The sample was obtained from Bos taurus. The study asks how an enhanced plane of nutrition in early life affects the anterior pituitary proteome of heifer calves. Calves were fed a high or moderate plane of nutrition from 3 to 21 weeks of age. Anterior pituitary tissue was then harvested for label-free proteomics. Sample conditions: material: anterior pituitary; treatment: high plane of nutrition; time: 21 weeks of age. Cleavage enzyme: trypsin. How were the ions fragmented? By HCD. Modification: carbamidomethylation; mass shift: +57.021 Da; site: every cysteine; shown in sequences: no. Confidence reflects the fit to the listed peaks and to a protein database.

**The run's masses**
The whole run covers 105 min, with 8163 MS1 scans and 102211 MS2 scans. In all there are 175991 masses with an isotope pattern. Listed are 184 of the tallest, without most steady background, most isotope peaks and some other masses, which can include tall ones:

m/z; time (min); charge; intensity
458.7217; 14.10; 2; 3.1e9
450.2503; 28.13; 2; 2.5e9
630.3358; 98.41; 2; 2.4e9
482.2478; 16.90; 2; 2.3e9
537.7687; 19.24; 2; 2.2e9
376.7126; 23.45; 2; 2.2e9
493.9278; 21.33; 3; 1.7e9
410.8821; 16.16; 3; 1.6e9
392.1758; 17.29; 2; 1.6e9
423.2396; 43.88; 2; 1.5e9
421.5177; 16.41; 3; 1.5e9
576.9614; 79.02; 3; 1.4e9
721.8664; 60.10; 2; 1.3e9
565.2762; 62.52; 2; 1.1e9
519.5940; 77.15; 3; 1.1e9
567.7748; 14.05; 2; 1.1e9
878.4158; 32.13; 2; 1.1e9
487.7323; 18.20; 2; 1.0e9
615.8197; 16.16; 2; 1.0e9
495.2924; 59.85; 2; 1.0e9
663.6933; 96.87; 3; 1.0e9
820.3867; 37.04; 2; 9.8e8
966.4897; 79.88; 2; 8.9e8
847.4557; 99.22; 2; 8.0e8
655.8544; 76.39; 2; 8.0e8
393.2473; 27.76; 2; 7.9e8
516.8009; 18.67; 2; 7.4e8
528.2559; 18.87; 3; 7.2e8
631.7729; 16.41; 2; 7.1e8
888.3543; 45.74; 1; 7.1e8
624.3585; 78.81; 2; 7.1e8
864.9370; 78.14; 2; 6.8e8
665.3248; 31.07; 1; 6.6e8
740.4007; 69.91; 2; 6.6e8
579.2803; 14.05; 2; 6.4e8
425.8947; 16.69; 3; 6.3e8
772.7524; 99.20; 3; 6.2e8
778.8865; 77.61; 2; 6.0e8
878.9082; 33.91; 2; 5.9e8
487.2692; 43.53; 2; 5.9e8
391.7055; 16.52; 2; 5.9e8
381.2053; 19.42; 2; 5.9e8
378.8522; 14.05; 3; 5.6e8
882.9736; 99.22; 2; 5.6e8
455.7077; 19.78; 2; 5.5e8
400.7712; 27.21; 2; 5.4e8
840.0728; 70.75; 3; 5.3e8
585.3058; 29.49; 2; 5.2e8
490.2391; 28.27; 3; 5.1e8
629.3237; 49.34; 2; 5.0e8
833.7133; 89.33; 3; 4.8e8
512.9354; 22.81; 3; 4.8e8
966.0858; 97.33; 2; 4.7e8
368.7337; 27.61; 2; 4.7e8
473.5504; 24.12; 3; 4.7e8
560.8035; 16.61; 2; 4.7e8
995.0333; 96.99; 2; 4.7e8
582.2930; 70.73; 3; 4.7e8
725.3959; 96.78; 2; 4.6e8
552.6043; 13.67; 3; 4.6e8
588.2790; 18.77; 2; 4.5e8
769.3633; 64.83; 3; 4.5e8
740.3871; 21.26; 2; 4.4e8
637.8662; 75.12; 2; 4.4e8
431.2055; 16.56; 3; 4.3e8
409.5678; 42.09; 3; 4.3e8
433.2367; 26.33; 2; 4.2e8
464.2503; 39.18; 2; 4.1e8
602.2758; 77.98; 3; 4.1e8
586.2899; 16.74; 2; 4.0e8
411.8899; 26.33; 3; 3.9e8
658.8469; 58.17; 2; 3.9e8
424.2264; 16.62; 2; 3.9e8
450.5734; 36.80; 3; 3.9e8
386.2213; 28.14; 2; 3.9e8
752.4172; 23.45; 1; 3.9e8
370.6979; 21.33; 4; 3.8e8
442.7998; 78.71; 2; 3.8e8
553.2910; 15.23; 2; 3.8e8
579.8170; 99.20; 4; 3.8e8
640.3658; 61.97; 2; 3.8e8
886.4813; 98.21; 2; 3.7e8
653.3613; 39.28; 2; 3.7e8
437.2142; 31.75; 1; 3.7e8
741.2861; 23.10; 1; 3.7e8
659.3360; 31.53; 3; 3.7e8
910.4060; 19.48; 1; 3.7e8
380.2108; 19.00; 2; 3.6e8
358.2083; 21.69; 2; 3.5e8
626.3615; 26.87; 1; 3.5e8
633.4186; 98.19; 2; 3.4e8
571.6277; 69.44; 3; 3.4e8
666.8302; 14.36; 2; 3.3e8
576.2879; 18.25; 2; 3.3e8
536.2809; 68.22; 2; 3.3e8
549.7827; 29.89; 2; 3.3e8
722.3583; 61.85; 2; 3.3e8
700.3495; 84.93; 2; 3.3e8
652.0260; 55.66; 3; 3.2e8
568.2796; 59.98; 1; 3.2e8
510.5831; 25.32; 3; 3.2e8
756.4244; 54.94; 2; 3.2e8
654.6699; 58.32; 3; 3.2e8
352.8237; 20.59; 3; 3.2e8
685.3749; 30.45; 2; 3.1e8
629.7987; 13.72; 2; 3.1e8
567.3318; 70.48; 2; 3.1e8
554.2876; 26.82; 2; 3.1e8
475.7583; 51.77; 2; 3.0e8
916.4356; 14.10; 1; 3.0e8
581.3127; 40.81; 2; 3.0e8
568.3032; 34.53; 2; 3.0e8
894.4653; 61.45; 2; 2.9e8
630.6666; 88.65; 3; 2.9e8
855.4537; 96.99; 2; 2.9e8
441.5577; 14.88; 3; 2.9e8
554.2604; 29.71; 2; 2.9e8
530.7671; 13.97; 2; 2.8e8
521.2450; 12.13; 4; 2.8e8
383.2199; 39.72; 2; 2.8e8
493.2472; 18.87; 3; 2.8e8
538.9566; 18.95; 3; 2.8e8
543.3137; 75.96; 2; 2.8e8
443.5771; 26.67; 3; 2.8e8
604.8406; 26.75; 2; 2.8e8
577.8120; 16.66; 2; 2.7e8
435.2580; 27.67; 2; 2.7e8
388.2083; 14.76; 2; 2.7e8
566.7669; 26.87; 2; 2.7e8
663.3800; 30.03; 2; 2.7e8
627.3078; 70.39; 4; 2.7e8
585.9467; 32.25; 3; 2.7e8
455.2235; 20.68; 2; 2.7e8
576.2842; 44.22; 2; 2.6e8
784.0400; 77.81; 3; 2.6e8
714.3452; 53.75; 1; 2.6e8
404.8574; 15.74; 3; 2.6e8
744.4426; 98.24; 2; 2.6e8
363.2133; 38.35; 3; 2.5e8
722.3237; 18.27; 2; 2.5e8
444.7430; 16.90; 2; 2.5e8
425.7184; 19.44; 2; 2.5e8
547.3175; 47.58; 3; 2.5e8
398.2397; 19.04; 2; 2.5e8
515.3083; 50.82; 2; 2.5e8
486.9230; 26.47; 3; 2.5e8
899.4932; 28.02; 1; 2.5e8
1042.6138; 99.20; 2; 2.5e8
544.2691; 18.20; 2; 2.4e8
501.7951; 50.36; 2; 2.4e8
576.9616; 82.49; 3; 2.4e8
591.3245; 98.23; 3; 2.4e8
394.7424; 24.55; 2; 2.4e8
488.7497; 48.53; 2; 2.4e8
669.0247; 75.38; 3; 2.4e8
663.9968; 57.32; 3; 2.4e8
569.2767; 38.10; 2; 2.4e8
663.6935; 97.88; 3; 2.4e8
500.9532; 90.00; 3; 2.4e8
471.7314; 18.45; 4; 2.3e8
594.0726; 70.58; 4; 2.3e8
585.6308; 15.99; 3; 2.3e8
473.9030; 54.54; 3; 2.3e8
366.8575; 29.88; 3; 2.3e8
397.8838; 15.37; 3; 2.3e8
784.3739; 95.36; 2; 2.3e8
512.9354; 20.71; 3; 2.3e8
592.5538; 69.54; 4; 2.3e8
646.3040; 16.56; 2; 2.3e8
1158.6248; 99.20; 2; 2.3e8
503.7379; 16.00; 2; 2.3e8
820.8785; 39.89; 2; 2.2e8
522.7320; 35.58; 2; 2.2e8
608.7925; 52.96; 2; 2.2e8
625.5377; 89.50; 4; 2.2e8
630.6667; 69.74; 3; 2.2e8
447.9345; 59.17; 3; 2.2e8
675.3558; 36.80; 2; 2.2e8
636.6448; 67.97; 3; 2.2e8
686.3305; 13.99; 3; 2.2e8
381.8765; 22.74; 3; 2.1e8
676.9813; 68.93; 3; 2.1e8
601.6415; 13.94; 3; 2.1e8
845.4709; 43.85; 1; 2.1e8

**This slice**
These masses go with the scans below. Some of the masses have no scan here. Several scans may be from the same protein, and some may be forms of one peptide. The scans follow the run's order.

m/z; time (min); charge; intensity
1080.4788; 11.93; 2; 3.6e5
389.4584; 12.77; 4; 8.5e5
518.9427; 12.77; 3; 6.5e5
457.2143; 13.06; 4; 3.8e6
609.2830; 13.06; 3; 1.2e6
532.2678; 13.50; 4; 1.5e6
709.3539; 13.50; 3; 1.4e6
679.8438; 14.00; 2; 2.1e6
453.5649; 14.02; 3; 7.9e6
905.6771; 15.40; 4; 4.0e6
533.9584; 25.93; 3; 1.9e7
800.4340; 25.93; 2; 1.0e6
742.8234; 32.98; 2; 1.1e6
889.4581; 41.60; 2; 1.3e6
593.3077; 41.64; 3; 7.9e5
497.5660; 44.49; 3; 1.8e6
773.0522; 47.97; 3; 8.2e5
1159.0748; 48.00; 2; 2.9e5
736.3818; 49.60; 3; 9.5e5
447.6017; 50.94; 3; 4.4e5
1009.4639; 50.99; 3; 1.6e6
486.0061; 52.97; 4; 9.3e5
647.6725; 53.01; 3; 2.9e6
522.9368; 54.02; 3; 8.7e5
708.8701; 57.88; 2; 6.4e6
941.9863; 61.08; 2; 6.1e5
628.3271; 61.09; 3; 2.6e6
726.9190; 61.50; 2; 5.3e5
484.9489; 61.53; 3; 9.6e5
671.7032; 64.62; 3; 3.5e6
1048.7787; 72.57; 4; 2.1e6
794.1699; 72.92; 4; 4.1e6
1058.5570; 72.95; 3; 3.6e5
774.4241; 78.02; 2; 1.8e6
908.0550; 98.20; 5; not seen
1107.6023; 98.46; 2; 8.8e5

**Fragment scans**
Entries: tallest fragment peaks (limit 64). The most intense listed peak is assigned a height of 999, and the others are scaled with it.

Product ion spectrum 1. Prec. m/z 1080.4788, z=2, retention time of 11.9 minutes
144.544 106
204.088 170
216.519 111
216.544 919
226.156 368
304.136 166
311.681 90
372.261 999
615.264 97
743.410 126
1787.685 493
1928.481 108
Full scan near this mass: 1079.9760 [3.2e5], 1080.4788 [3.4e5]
ID: AREEEEQGEEGGDGAAGDPKK picked at isotope +1
Posterior probability: 0.60
Next best: none
Source protein: PDGFA associated protein 1 (PDAP1, A0AAA9TKV8), if the peptide is right
Marked peaks: 372.261 = y3, 743.410 = y8, 615.264 = b5, 1787.685 = b18, 226.156 = PK internal

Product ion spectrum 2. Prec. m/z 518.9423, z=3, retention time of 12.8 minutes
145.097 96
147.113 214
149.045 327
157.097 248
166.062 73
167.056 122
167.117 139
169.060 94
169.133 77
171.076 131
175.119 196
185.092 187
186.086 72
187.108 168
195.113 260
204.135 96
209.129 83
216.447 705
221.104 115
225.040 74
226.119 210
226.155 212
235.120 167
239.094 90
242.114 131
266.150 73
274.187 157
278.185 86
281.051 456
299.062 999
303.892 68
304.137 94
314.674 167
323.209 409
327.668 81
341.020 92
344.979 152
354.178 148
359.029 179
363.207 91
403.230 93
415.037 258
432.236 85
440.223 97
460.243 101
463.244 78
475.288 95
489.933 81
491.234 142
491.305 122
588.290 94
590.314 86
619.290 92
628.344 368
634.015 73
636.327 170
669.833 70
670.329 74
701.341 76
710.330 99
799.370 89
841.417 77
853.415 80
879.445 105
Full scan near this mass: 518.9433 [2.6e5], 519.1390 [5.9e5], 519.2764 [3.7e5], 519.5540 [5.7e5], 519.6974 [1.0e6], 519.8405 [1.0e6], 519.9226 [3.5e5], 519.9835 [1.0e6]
ID: SPVKEEEKPQEVR
Posterior probability: 0.99
Next best: none
Source protein: Neurofilament heavy polypeptide (NEFH, A0AAA9TL86)
Marked peaks: 175.119 = y1, 274.187 = y2, 403.230 = y3, 266.150 = y4^2, 628.344 = y5, 314.674 = y5^2, 636.327 = y10^2, 489.933 = y12^3, 185.092 = b2, 670.329 = b6, 799.370 = b7, 157.097 = a2

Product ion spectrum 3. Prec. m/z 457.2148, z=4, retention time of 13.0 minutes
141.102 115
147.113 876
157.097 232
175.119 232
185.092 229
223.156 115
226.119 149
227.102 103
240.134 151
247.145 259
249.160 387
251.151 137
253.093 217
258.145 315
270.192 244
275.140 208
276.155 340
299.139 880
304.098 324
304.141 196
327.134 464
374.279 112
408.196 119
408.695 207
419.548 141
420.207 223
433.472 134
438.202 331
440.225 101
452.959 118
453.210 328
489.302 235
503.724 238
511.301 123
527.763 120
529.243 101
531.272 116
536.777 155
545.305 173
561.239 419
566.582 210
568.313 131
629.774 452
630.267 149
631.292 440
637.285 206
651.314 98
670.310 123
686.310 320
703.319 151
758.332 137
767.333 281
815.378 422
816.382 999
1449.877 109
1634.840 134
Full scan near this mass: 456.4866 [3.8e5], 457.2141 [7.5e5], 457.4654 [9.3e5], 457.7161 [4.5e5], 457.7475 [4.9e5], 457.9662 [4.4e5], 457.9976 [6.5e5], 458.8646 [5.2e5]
ID: KYYLHDDREGEGSEK
Posterior probability: 0.99
Next best: none
Source protein: Thyroid hormone receptor associated protein 3 (THRAP3, A0A3Q1NI32)
Marked peaks: 147.113 = y1, 276.155 = y2, 420.207 = y4, 503.724 = y9^2, 561.239 = y10^2, 629.774 = y11^2, 686.310 = y12^2, 566.582 = y14^3, 568.313 = b4, 258.145 = y2-H2O, 275.140 = b2-NH3, 438.202 = b3-NH3, 767.333 = b13-NH3^2, 452.959 = parent-NH3^4, 529.243 = YLHD internal

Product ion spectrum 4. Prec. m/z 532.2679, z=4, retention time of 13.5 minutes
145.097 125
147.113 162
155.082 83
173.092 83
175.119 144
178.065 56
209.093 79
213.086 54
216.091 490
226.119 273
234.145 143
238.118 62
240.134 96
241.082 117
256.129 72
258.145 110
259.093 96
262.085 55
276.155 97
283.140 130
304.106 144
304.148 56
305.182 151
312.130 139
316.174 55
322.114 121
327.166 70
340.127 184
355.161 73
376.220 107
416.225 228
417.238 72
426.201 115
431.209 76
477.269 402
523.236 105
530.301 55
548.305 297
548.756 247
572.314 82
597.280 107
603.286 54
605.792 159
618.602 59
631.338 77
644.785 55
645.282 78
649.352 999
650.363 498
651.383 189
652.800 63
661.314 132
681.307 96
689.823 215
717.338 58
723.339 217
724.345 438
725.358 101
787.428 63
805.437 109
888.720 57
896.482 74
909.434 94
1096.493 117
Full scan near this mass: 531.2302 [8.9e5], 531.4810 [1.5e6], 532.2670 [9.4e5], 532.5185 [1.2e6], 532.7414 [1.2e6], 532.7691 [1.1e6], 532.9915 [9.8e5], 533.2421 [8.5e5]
ID: SSHGSSKPQEAPQGVTATAASK
Posterior probability: 0.99
Next best: none
Source protein: Neurobeachin (NBEA, A0A3Q1MIS5)
Marked peaks: 147.113 = y1, 234.145 = y2, 305.182 = y3, 376.220 = y4, 477.269 = y5, 548.305 = y6, 649.352 = y7, 805.437 = y9, 312.130 = b3, 1096.493 = b11, 548.756 = b11^2, 597.280 = b12^2, 661.314 = b13^2, 689.823 = b14^2, 530.301 = y6-H2O, 631.338 = y7-H2O, 316.174 = y7-H2O^2, 787.428 = y9-H2O, 652.800 = b13-NH3^2, 681.307 = b14-NH3^2, 240.134 = GVT-H2O internal, 258.145 = GVT internal, 283.140 = PQG internal, 355.161 = PQE internal, 426.201 = PQEA internal

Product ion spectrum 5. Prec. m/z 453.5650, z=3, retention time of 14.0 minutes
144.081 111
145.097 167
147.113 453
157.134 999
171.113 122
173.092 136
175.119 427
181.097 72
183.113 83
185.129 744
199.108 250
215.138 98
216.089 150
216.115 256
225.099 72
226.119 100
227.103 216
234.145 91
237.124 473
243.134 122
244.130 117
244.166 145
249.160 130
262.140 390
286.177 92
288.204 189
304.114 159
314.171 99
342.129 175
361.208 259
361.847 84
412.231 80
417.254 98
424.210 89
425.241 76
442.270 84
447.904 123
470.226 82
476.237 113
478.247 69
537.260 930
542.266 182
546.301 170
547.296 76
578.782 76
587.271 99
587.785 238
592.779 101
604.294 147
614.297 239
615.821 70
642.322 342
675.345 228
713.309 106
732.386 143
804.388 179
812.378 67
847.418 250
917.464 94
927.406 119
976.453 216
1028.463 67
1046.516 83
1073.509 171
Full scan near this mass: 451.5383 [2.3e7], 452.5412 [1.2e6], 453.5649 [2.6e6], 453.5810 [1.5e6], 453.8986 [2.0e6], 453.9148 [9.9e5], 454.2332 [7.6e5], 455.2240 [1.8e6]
ID: LATPEDKQDVDK
Posterior probability: 0.99
Next best: none
Source protein: Septin-5 (SEPTIN5, Q0VC68)
Marked peaks: 147.113 = y1, 262.140 = y2, 361.208 = y3, 476.237 = y4, 604.294 = y5, 732.386 = y6, 847.418 = y7, 424.210 = y7^2, 976.453 = y8, 1073.509 = y9, 537.260 = y9^2, 587.785 = y10^2, 185.129 = b2, 286.177 = b3, 244.130 = y2-H2O, 587.271 = y5-NH3, 578.782 = y10-H2O^2, 614.297 = y11-H2O^2, 157.134 = a2, 145.097 = AT-CO internal, 171.113 = TP-CO internal, 173.092 = AT internal, 181.097 = TP-H2O internal, 199.108 = TP internal, 227.103 = PE internal, 342.129 = PED internal, 470.226 = PEDK internal, 713.309 = PEDKQD internal

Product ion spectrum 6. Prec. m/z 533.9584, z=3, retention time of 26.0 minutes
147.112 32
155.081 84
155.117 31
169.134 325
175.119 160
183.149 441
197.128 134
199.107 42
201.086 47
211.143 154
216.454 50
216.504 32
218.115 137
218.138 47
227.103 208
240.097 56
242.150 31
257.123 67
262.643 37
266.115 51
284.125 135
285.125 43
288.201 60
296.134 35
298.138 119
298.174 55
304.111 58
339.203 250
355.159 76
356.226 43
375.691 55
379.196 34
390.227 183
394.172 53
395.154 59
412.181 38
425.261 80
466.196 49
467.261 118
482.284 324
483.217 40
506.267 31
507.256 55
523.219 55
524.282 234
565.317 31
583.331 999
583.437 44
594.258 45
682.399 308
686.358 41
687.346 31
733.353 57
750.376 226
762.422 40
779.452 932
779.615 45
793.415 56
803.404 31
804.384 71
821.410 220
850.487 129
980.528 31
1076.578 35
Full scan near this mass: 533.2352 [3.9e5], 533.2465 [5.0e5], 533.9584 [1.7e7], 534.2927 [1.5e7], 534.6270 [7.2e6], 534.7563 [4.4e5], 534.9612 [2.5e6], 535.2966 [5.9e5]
ID: PIQQGPEAPVTGHIR
Posterior probability: 0.99
Next best: none
Source protein: Coatomer subunit beta (COPB1, A0JN39)
Marked peaks: 175.119 = y1, 288.201 = y2, 425.261 = y3, 482.284 = y4, 583.331 = y5, 682.399 = y6, 779.452 = y7, 390.227 = y7^2, 850.487 = y8, 1076.578 = y10, 211.143 = b2, 339.203 = b3, 467.261 = b4, 524.282 = b5, 750.376 = b7, 821.410 = b8, 565.317 = y5-H2O, 762.422 = y7-NH3, 686.358 = y13-H2O^2, 506.267 = b5-H2O, 507.256 = b5-NH3, 733.353 = b7-NH3, 803.404 = b8-H2O, 804.384 = b8-NH3, 183.149 = a2, 793.415 = a8, 155.081 = GP internal, 169.134 = PV-CO internal, 197.128 = PV internal, 199.107 = PE-CO internal, 201.086 = EA internal, 227.103 = PE internal, 242.150 = IQ internal, 257.123 = QQ internal, 266.115 = GPE-H2O internal, 284.125 = GPE internal, 296.134 = TGH internal, 298.138 = PEA internal, 298.174 = PVT internal, 355.159 = GPEA internal, 412.181 = QGPE internal

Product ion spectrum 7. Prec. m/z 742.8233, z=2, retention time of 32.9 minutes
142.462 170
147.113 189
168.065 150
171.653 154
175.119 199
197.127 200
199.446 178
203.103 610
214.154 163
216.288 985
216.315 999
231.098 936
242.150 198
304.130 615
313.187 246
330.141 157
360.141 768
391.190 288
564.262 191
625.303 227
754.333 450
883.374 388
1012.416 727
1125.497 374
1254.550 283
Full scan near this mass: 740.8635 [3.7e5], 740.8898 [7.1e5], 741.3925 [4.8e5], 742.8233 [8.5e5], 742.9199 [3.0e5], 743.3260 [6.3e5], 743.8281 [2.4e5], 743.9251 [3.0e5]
ID: TEELEEESFSER
Posterior probability: 0.99
Next best: none
Source protein: Thyroid hormone receptor associated protein 3 (THRAP3, A0A3Q1NI32)
Marked peaks: 175.119 = y1, 391.190 = y3, 625.303 = y5, 754.333 = y6, 883.374 = y7, 1012.416 = y8, 1125.497 = y9, 1254.550 = y10, 231.098 = b2, 360.141 = b3, 203.103 = a2

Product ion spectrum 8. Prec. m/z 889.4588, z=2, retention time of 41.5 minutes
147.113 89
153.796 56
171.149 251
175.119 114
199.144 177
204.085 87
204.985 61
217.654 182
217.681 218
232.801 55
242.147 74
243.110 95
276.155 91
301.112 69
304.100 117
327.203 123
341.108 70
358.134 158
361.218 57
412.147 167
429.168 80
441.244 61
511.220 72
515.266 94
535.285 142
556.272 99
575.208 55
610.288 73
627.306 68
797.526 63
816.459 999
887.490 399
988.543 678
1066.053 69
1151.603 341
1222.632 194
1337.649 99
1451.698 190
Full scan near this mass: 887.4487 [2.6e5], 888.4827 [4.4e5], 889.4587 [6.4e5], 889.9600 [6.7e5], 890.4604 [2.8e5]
ID: VVQNDAYTAPALSSSVR
Posterior probability: 0.99
Next best: none
Source protein: Polymerase delta-interacting protein 3 (POLDIP3, A7YW33)
Marked peaks: 175.119 = y1, 361.218 = y3, 535.285 = y5, 816.459 = y8, 887.490 = y9, 988.543 = y10, 1151.603 = y11, 1222.632 = y12, 1337.649 = y13, 1451.698 = y14, 199.144 = b2, 327.203 = b3, 441.244 = b4, 556.272 = b5, 627.306 = b6, 610.288 = b6-NH3, 171.149 = a2, 243.110 = QN internal, 301.112 = NDA internal, 358.134 = QND internal

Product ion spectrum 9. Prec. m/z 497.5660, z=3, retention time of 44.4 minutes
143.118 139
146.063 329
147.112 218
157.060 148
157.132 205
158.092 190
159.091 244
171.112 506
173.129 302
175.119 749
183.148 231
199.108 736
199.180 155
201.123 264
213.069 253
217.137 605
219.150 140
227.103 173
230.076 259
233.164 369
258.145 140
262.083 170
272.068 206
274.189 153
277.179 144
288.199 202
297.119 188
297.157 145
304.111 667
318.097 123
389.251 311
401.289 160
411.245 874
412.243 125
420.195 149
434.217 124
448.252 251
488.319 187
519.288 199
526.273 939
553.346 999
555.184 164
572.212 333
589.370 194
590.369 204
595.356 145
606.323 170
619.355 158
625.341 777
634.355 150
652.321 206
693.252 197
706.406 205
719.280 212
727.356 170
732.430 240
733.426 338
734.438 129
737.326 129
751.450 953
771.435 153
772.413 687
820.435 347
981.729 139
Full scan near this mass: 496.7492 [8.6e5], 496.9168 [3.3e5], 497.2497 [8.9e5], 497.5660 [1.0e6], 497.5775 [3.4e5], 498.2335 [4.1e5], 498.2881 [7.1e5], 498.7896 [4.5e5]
ID: CPENAFFVDHVR
Posterior probability: 0.99
Next best: none
Source protein: Unconventional myosin-Ic (MYO1C, Q27966)
Marked peaks: 175.119 = y1, 274.189 = y2, 411.245 = y3, 526.273 = y4, 625.341 = y5, 772.413 = y6, 572.212 = b5, 719.280 = b6, 158.092 = y1-NH3, 555.184 = b5-NH3

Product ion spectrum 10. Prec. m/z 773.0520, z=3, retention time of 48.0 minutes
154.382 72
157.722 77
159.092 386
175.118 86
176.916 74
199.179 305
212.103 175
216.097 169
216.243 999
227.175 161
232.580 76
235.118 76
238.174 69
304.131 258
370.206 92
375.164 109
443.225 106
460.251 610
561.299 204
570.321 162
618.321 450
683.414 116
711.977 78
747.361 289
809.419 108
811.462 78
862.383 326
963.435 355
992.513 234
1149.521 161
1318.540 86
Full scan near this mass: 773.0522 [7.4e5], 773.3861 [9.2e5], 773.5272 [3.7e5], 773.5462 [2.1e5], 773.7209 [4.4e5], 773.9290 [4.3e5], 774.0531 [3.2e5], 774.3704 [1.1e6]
ID: LLQSQIQQQTWTDEGTPSTR
Posterior probability: 0.99
Next best: none
Source protein: Leucyl-cystinyl aminopeptidase (LNPEP, A0A3Q1MG97)
Marked peaks: 175.118 = y1, 460.251 = y4, 561.299 = y5, 618.321 = y6, 747.361 = y7, 862.383 = y8, 963.435 = y9, 1149.521 = y10, 227.175 = b2, 570.321 = b5, 683.414 = b6, 811.462 = b7, 443.225 = y4-NH3, 199.179 = a2, 216.097 = QS internal, 370.206 = QIQ internal, 159.092 = imm W

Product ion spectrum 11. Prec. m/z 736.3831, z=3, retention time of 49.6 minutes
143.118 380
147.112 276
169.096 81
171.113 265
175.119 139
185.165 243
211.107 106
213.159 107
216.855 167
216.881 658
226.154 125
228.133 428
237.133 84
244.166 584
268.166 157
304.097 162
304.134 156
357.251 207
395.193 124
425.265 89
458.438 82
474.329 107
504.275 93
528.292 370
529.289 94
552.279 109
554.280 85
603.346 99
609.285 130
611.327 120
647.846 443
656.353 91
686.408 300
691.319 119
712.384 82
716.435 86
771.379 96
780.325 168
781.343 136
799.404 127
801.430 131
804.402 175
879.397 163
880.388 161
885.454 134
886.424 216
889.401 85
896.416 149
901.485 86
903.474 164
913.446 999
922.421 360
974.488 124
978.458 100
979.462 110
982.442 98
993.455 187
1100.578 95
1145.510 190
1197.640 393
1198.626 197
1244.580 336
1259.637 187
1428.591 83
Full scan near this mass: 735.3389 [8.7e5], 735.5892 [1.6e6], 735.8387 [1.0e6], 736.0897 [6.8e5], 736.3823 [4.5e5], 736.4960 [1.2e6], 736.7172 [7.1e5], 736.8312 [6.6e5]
ID: RVNSAPSSNPPAEVDPDTILK
Posterior probability: 0.99
Next best: none
Source protein: Polymerase delta-interacting protein 3 (POLDIP3, A7YW33)
Marked peaks: 147.112 = y1, 474.329 = y4, 686.408 = y6, 801.430 = y7, 1100.578 = y10, 1197.640 = y11, 647.846 = y12^2, 528.292 = b5, 712.384 = b7, 799.404 = b8, 913.446 = b9, 554.280 = b11^2, 974.488 = b19^2, 896.416 = b9-NH3, 993.455 = b10-NH3, 885.454 = a9, 395.193 = PPAE internal, 609.285 = PPAEVD internal

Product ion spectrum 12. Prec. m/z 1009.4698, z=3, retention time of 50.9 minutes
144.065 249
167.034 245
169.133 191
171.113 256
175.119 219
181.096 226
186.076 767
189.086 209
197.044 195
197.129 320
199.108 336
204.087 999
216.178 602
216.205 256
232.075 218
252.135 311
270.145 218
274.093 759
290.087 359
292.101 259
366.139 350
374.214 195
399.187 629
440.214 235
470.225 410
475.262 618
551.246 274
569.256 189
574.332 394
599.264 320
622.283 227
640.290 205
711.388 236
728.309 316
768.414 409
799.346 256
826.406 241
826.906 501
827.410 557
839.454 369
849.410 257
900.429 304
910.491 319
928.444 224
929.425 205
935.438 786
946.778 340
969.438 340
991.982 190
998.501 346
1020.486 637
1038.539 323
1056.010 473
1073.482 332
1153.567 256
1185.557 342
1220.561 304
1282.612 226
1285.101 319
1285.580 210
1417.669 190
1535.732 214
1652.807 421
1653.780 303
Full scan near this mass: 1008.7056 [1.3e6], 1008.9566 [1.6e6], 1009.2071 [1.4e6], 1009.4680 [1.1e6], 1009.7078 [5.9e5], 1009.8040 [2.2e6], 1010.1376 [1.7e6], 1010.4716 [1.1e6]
ID: STPTAEAEEAGIGDTSNLEDQAAGHVTQAR
Posterior probability: 0.99
Next best: none
Source protein: a variant or close relative of Microtubule-associated protein tau (MAPT, P29172)
Marked peaks: 175.119 = y1, 374.214 = y3, 475.262 = y4, 574.332 = y5, 711.388 = y6, 768.414 = y7, 839.454 = y8, 910.491 = y9, 1038.539 = y10, 1153.567 = y11, 1282.612 = y12, 849.410 = y16^2, 935.438 = y18^2, 991.982 = y19^2, 1020.486 = y20^2, 1056.010 = y21^2, 1220.561 = y24^2, 1285.101 = y25^2, 946.778 = y28^3, 189.086 = b2, 440.214 = b5-H2O, 569.256 = b6-H2O, 640.290 = b7-H2O, 252.135 = PTA-H2O internal, 270.145 = PTA internal, 399.187 = PTAE internal, 470.225 = PTAEA internal, 599.264 = PTAEAE internal

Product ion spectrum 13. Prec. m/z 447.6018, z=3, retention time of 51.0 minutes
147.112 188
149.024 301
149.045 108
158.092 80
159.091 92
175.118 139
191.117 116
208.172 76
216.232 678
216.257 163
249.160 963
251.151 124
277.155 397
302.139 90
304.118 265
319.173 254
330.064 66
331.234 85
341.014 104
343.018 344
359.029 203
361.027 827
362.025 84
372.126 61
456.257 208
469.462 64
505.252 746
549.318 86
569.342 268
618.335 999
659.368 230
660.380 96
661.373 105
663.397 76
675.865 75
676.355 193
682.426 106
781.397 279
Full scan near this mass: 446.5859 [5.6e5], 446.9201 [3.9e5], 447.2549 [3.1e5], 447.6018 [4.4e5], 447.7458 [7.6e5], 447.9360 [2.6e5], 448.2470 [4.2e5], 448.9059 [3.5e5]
ID: LRADLLEAQALK
Posterior probability: 0.90
Next best: none
Source protein: Malonyl-CoA decarboxylase, mitochondrial (MLYCD, A5PJC5)
Marked peaks: 147.112 = y1, 331.234 = y3, 659.368 = y6, 456.257 = b4, 569.342 = b5, 682.426 = b6

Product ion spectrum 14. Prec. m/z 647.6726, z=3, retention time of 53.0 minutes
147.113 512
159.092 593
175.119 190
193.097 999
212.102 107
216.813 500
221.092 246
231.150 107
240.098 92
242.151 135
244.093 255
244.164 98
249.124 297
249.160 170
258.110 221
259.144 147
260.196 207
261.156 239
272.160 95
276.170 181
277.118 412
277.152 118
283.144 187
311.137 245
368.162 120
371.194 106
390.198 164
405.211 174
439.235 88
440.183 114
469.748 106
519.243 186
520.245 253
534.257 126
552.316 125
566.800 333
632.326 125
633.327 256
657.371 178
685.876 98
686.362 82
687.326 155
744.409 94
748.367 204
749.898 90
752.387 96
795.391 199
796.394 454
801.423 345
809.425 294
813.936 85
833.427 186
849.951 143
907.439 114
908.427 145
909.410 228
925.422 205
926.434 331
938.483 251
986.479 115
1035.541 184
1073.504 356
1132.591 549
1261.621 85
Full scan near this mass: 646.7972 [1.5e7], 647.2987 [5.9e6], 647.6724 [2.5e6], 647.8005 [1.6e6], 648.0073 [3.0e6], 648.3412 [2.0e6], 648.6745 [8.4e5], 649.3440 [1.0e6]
ID: KFYIQEPPHGSPNWLK
Posterior probability: 0.99
Next best: none
Source protein: NADH dehydrogenase [ubiquinone] 1 subunit C1, mitochondrial (NDUFC1, Q02376)
Marked peaks: 147.113 = y1, 260.196 = y2, 657.371 = y5, 744.409 = y6, 801.423 = y7, 938.483 = y8, 469.748 = y8^2, 1035.541 = y9, 1132.591 = y10, 566.800 = y10^2, 1261.621 = y11, 833.427 = y14^2, 276.170 = b2, 439.235 = b3, 552.316 = b4, 809.425 = b6, 405.211 = b6^2, 748.367 = b13^2, 259.144 = b2-NH3, 986.479 = b8-NH3, 371.194 = IQE internal, 534.257 = YIQE internal, 159.092 = imm W

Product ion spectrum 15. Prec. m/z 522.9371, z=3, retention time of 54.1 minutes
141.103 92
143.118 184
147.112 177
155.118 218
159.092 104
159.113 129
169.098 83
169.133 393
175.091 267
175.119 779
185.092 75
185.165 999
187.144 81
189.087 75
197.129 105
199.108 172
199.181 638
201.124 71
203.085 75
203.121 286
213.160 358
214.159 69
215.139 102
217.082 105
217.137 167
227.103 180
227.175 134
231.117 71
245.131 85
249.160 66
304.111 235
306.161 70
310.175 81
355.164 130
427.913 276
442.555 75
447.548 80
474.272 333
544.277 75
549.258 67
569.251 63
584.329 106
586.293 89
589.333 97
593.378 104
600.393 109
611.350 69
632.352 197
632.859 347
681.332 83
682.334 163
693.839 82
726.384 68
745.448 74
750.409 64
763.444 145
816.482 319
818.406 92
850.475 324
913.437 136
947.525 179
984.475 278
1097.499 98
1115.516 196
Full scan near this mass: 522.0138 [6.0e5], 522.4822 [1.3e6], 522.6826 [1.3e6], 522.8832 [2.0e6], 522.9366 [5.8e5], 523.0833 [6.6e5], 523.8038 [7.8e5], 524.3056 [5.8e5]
ID: LIPEQSFAHSFYK
Posterior probability: 0.90
Next best: none
Source protein: Neurobeachin (NBEA, A0A3Q1MIS5)
Marked peaks: 147.112 = y1, 310.175 = y2, 544.277 = y4, 681.332 = y5, 447.548 = y11^3, 227.175 = b2, 1097.499 = y9-NH3, 549.258 = y9-NH3^2, 199.181 = a2

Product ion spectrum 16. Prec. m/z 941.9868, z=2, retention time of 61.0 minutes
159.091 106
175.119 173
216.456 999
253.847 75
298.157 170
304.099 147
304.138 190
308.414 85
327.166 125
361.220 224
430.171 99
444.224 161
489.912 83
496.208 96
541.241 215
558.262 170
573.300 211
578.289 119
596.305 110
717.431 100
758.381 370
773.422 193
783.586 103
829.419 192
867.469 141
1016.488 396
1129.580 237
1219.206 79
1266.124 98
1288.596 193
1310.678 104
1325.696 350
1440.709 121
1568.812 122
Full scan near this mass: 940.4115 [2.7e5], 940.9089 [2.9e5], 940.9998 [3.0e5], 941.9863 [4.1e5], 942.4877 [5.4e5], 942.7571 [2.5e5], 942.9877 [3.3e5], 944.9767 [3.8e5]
ID: KWENPVLGADSLPDSVR
Posterior probability: 0.99
Next best: none
Source protein: LIM domain and actin binding 1 (LIMA1, E1BDU8)
Marked peaks: 175.119 = y1, 361.220 = y3, 573.300 = y5, 773.422 = y7, 1016.488 = y10, 1129.580 = y11, 1325.696 = y13, 1568.812 = y15, 444.224 = b3, 558.262 = b4, 867.469 = b7, 1310.678 = b12, 298.157 = b2-NH3, 541.241 = b4-NH3, 430.171 = WEN internal, 159.091 = imm W

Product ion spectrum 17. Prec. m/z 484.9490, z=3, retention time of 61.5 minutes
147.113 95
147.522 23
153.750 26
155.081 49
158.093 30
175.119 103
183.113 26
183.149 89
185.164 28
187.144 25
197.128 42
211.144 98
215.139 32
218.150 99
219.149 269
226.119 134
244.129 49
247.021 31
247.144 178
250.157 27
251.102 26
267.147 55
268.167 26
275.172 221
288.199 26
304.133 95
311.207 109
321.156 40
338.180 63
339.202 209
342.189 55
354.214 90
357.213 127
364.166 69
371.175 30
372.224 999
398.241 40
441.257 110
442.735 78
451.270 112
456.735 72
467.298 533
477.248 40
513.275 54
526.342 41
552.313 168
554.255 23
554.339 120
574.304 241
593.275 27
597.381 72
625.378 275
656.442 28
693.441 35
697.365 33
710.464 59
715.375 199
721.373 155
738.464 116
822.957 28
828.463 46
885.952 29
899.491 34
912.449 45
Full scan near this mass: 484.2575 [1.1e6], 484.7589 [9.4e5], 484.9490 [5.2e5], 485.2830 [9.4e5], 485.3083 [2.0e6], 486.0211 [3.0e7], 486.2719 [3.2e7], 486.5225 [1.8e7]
ID: RNAVLAIYTIYR
Posterior probability: 0.99
Next best: none
Source protein: Coatomer subunit beta (COPB1, A0JN39)
Marked peaks: 175.119 = y1, 338.180 = y2, 451.270 = y3, 552.313 = y4, 715.375 = y5, 828.463 = y6, 899.491 = y7, 342.189 = b3, 441.257 = b4, 554.339 = b5, 625.378 = b6, 738.464 = b7, 158.093 = y1-NH3, 321.156 = y2-NH3, 697.365 = y5-H2O, 526.342 = a5, 597.381 = a6, 710.464 = a7, 398.241 = NAVL internal

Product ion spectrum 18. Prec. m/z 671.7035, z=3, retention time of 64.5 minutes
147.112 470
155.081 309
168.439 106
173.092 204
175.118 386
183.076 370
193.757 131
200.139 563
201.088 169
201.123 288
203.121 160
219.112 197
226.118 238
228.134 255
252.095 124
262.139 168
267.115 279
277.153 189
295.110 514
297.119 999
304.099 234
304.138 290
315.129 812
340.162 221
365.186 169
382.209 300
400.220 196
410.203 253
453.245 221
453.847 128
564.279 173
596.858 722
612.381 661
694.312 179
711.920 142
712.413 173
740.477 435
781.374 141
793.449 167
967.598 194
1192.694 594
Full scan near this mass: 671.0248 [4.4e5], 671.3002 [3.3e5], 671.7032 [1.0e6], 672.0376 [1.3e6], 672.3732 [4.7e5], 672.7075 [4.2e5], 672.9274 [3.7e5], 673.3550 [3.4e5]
ID: EANIYMVPQNIKPVLQR
Posterior probability: 0.99
Next best: none
Source protein: Dysferlin (DYSF, A6QQP7)
Marked peaks: 175.118 = y1, 612.381 = y5, 740.477 = y6, 967.598 = y8, 1192.694 = y10, 596.858 = y10^2, 711.920 = y12^2, 793.449 = y13^2, 201.088 = b2, 315.129 = b3, 183.076 = b2-H2O, 297.119 = b3-H2O, 410.203 = b4-H2O, 173.092 = a2, 200.139 = NI-CO internal, 226.118 = PQ internal, 228.134 = NI internal, 267.115 = YM-CO internal, 277.153 = IY internal, 295.110 = YM internal, 340.162 = PQN internal, 453.245 = PQNI internal

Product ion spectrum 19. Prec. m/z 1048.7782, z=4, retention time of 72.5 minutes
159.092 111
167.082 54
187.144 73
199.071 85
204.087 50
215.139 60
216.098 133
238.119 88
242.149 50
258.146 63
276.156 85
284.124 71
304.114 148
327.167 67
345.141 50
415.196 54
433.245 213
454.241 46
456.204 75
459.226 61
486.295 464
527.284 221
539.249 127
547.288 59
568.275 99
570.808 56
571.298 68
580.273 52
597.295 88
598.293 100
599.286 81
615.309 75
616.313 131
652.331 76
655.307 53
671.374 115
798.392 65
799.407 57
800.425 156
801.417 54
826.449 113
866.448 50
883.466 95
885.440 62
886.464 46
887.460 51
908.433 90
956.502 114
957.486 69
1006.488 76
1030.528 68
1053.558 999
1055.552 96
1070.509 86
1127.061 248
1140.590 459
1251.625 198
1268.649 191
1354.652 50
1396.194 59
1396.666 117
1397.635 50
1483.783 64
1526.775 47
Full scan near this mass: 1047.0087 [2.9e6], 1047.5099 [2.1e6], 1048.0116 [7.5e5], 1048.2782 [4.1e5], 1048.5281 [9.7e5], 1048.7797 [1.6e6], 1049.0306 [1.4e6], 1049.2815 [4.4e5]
ID: DLWASKNENEETLERPVQLPSAAETLQSPGVENAPIEK picked at isotope +2
Posterior probability: 0.90
Next best: none
Source protein: LIM domain and actin binding 1 (LIMA1, E1BDU8)
Marked peaks: 276.156 = y2, 486.295 = y4, 671.374 = y6, 800.425 = y7, 956.502 = y9, 1053.558 = y10, 527.284 = y10^2, 1140.590 = y11, 570.808 = y11^2, 1268.649 = y12, 887.460 = y25^3, 415.196 = b3, 908.433 = b15^2, 1006.488 = b17^2, 1070.509 = b18^2, 1127.061 = b19^2, 1354.652 = b24^2, 258.146 = y2-H2O, 1251.625 = y12-NH3, 798.392 = b7-NH3, 1396.194 = b25-H2O^2, 1396.666 = b25-NH3^2, 187.144 = TL-CO internal, 215.139 = TL internal, 216.098 = QS internal, 242.149 = QL internal, 327.167 = PSAA internal, 568.275 = PGVENA internal, 159.092 = imm W

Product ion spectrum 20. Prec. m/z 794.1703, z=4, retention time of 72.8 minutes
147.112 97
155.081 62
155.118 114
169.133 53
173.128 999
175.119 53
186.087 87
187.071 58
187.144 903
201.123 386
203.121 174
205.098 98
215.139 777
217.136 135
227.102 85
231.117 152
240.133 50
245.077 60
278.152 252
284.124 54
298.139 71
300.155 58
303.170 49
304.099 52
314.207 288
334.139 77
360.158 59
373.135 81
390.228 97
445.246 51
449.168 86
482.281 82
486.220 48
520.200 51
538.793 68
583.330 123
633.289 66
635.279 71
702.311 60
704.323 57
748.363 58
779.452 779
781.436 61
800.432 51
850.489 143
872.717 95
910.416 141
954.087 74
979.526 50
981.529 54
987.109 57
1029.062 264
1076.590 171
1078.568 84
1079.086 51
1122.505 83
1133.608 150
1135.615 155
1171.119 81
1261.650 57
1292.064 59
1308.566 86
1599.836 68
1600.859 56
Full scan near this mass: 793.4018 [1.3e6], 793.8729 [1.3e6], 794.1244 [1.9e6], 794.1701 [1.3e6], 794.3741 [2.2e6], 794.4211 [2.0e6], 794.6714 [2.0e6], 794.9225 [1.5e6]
Against scan 6, this peptide measures about 1573.80 Da heavier. Recurring here: scan 6's y1, y4, y5, y7, y7^2, y8 and y10.
ID: SIFGEDALANVSIEKPIQQGPEAPVTGHIR
Posterior probability: 0.90
Next best: none
Source protein: Coatomer subunit beta (COPB1, A0JN39)
Marked peaks: 175.119 = y1, 482.281 = y4, 583.330 = y5, 779.452 = y7, 390.228 = y7^2, 850.489 = y8, 979.526 = y9, 1076.590 = y10, 538.793 = y10^2, 1133.608 = y11, 1261.650 = y12, 1599.836 = y15, 800.432 = y15^2, 1029.062 = y19^2, 1135.615 = y21^2, 1171.119 = y22^2, 201.123 = b2, 702.311 = b7-H2O, 173.128 = a2, 155.081 = GP internal, 186.087 = AN internal, 187.071 = GE internal, 205.098 = FG internal, 227.102 = PE internal, 245.077 = ED internal, 284.124 = GPE internal, 298.139 = PEA internal, 300.155 = DAL internal, 334.139 = FGE internal, 373.135 = GEDA internal, 449.168 = FGED internal

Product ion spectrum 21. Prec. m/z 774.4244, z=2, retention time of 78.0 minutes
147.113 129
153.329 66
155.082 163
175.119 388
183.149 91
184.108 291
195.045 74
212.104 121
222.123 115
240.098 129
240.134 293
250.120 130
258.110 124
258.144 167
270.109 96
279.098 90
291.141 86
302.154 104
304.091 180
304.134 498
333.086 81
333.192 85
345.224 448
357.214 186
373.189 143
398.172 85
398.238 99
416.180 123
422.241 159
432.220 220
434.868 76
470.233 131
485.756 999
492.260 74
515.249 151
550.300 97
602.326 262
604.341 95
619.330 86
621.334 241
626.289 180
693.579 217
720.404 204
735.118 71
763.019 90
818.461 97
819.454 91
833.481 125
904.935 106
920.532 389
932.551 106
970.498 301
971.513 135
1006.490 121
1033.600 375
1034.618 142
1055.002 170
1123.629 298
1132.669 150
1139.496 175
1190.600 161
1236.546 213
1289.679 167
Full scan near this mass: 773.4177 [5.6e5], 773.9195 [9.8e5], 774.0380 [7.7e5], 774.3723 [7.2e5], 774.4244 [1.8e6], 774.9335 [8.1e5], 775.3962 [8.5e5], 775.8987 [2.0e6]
ID: ASEQVLSLVAQFQK
Posterior probability: 0.99
Next best: none
Source protein: Malonyl-CoA decarboxylase, mitochondrial (MLYCD, A5PJC5)
Marked peaks: 147.113 = y1, 422.241 = y3, 550.300 = y4, 621.334 = y5, 720.404 = y6, 833.481 = y7, 920.532 = y8, 1033.600 = y9, 1132.669 = y10, 416.180 = b4, 515.249 = b5, 258.144 = y2-NH3, 270.109 = b3-H2O, 398.172 = b4-H2O

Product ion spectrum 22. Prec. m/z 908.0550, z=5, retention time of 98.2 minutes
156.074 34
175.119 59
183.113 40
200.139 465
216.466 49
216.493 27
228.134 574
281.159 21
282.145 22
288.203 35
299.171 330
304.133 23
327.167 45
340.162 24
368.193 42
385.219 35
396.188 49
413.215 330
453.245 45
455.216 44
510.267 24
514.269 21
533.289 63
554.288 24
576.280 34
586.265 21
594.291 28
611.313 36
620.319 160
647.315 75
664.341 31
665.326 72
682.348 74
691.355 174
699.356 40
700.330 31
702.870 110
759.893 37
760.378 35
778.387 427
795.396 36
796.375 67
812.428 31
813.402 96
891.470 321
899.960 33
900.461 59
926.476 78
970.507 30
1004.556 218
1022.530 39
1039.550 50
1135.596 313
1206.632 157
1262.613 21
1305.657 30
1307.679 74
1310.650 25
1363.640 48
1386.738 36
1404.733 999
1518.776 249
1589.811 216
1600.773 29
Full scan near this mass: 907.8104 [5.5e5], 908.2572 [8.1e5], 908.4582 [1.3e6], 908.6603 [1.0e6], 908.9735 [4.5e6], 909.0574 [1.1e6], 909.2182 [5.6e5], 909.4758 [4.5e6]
ID: FYQFLSQARDLQNWISGIGGMVSSQELAEDLTGTEIMIER picked at isotope +3
Posterior probability: 0.45
Next best: none
Source protein: Spectrin alpha chain, erythrocytic 1 (SPTA1, F1MMQ8), if the peptide is right
Marked peaks: 175.119 = y1, 891.470 = y7, 586.265 = b4, 699.356 = b5

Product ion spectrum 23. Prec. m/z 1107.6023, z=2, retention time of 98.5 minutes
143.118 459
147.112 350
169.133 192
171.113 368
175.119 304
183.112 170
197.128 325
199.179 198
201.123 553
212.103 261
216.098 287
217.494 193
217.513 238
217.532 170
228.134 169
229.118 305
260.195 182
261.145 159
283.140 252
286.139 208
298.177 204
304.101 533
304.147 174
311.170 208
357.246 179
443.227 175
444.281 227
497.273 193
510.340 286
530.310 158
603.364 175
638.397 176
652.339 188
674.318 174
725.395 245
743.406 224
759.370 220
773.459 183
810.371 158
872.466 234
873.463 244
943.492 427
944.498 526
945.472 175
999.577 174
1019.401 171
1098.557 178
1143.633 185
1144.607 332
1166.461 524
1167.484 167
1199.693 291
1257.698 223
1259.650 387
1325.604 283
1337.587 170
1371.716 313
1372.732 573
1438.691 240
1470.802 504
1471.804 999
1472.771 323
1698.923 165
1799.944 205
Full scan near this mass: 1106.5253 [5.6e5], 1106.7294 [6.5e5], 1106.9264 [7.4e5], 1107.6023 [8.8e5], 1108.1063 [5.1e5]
ID: VTVNTNIVDLNDYLQHILK picked at isotope +2
Posterior probability: 0.45
Next best: VTVNTN(+0.98)IVDLNDYLQHILK picked at isotope +1 (confidence 0.35); VTVNTNIVDLN(+0.98)DYLQHILK picked at isotope +1 (confidence 0.05)
Source protein: Coatomer subunit beta (COPB1, A0JN39)
Marked peaks for the leading candidate: 147.112 = y1, 260.195 = y2, 510.340 = y4, 638.397 = y5, 1143.633 = y9, 1371.716 = y11, 1470.802 = y12, 201.123 = b2, 183.112 = b2-H2O, 497.273 = b5-H2O, 725.395 = b7-NH3, 1471.804 = y12 M+1

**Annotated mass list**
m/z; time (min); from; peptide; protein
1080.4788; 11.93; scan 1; AREEEEQGEEGGDGAAGDPKK picked at isotope +1 (uncertain); PDAP1, if the peptide is right
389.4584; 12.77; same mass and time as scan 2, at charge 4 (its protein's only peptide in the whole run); SPVKEEEKPQEVR; NEFH (rests on one peptide)
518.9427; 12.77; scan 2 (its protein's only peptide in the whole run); SPVKEEEKPQEVR; NEFH (rests on one peptide)
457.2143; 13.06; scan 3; KYYLHDDREGEGSEK; THRAP3
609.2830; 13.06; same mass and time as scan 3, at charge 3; KYYLHDDREGEGSEK; THRAP3
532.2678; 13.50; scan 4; SSHGSSKPQEAPQGVTATAASK; NBEA
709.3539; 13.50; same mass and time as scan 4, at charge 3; SSHGSSKPQEAPQGVTATAASK; NBEA
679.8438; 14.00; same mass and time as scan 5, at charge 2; LATPEDKQDVDK; SEPTIN5
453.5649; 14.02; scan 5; LATPEDKQDVDK; SEPTIN5
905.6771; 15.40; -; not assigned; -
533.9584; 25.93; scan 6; PIQQGPEAPVTGHIR; COPB1
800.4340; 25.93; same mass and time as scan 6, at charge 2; PIQQGPEAPVTGHIR; COPB1
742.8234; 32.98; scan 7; TEELEEESFSER; THRAP3
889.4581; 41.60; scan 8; VVQNDAYTAPALSSSVR; POLDIP3
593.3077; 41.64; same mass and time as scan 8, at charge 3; VVQNDAYTAPALSSSVR; POLDIP3
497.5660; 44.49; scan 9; CPENAFFVDHVR; MYO1C
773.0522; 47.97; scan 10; LLQSQIQQQTWTDEGTPSTR; LNPEP
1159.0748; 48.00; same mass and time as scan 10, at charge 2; LLQSQIQQQTWTDEGTPSTR; LNPEP
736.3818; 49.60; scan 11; RVNSAPSSNPPAEVDPDTILK; POLDIP3
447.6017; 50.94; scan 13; LRADLLEAQALK; MLYCD
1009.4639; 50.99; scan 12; STPTAEAEEAGIGDTSNLEDQAAGHVTQAR; a variant or close relative of MAPT
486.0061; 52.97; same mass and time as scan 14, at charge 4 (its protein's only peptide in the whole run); KFYIQEPPHGSPNWLK; NDUFC1 (rests on one peptide)
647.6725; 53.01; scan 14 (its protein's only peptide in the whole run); KFYIQEPPHGSPNWLK; NDUFC1 (rests on one peptide)
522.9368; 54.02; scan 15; LIPEQSFAHSFYK; NBEA
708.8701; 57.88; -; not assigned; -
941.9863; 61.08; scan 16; KWENPVLGADSLPDSVR; LIMA1
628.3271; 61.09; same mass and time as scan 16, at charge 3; KWENPVLGADSLPDSVR; LIMA1
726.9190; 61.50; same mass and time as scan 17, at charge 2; RNAVLAIYTIYR; COPB1
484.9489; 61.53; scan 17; RNAVLAIYTIYR; COPB1
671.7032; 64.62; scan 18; EANIYMVPQNIKPVLQR; DYSF
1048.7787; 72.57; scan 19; DLWASKNENEETLERPVQLPSAAETLQSPGVENAPIEK picked at isotope +2; LIMA1
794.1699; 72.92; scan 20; SIFGEDALANVSIEKPIQQGPEAPVTGHIR; COPB1
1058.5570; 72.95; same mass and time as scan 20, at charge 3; SIFGEDALANVSIEKPIQQGPEAPVTGHIR; COPB1
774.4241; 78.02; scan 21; ASEQVLSLVAQFQK; MLYCD
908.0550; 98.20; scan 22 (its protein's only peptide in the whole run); FYQFLSQARDLQNWISGIGGMVSSQELAEDLTGTEIMIER picked at isotope +3 (only a guess); SPTA1, if the peptide is right (rests on one peptide)
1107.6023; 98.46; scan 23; VTVNTNIVDLNDYLQHILK picked at isotope +2 (uncertain); COPB1

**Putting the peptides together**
- Scans 3 and 7: 2 peptides of Thyroid hormone receptor associated protein 3 (THRAP3, A0A3Q1NI32). These scans cover residues 489-500 and 882-896 of its 958 residues.
- Scans 4 and 15: 2 peptides of Neurobeachin (NBEA, A0A3Q1MIS5). These scans cover residues 1496-1517 and 1629-1641 of its 2966 residues.
- Scans 6, 17, 20 and 23: 4 peptides of Coatomer subunit beta (COPB1, A0JN39). These scans cover residues 153-164, 853-871 and 899-928 of its 953 residues.
- Scans 8 and 11: 2 peptides of Polymerase delta-interacting protein 3 (POLDIP3, A7YW33). These scans cover residues 230-246 and 380-400 of its 421 residues.
- Scans 13 and 21: 2 peptides of Malonyl-CoA decarboxylase, mitochondrial (MLYCD, A5PJC5). These scans cover residues 162-173 and 482-495 of its 499 residues.
- Scans 16 and 19: 2 peptides of LIM domain and actin binding 1 (LIMA1, E1BDU8). These scans cover residues 75-91 and 464-501 of its 761 residues.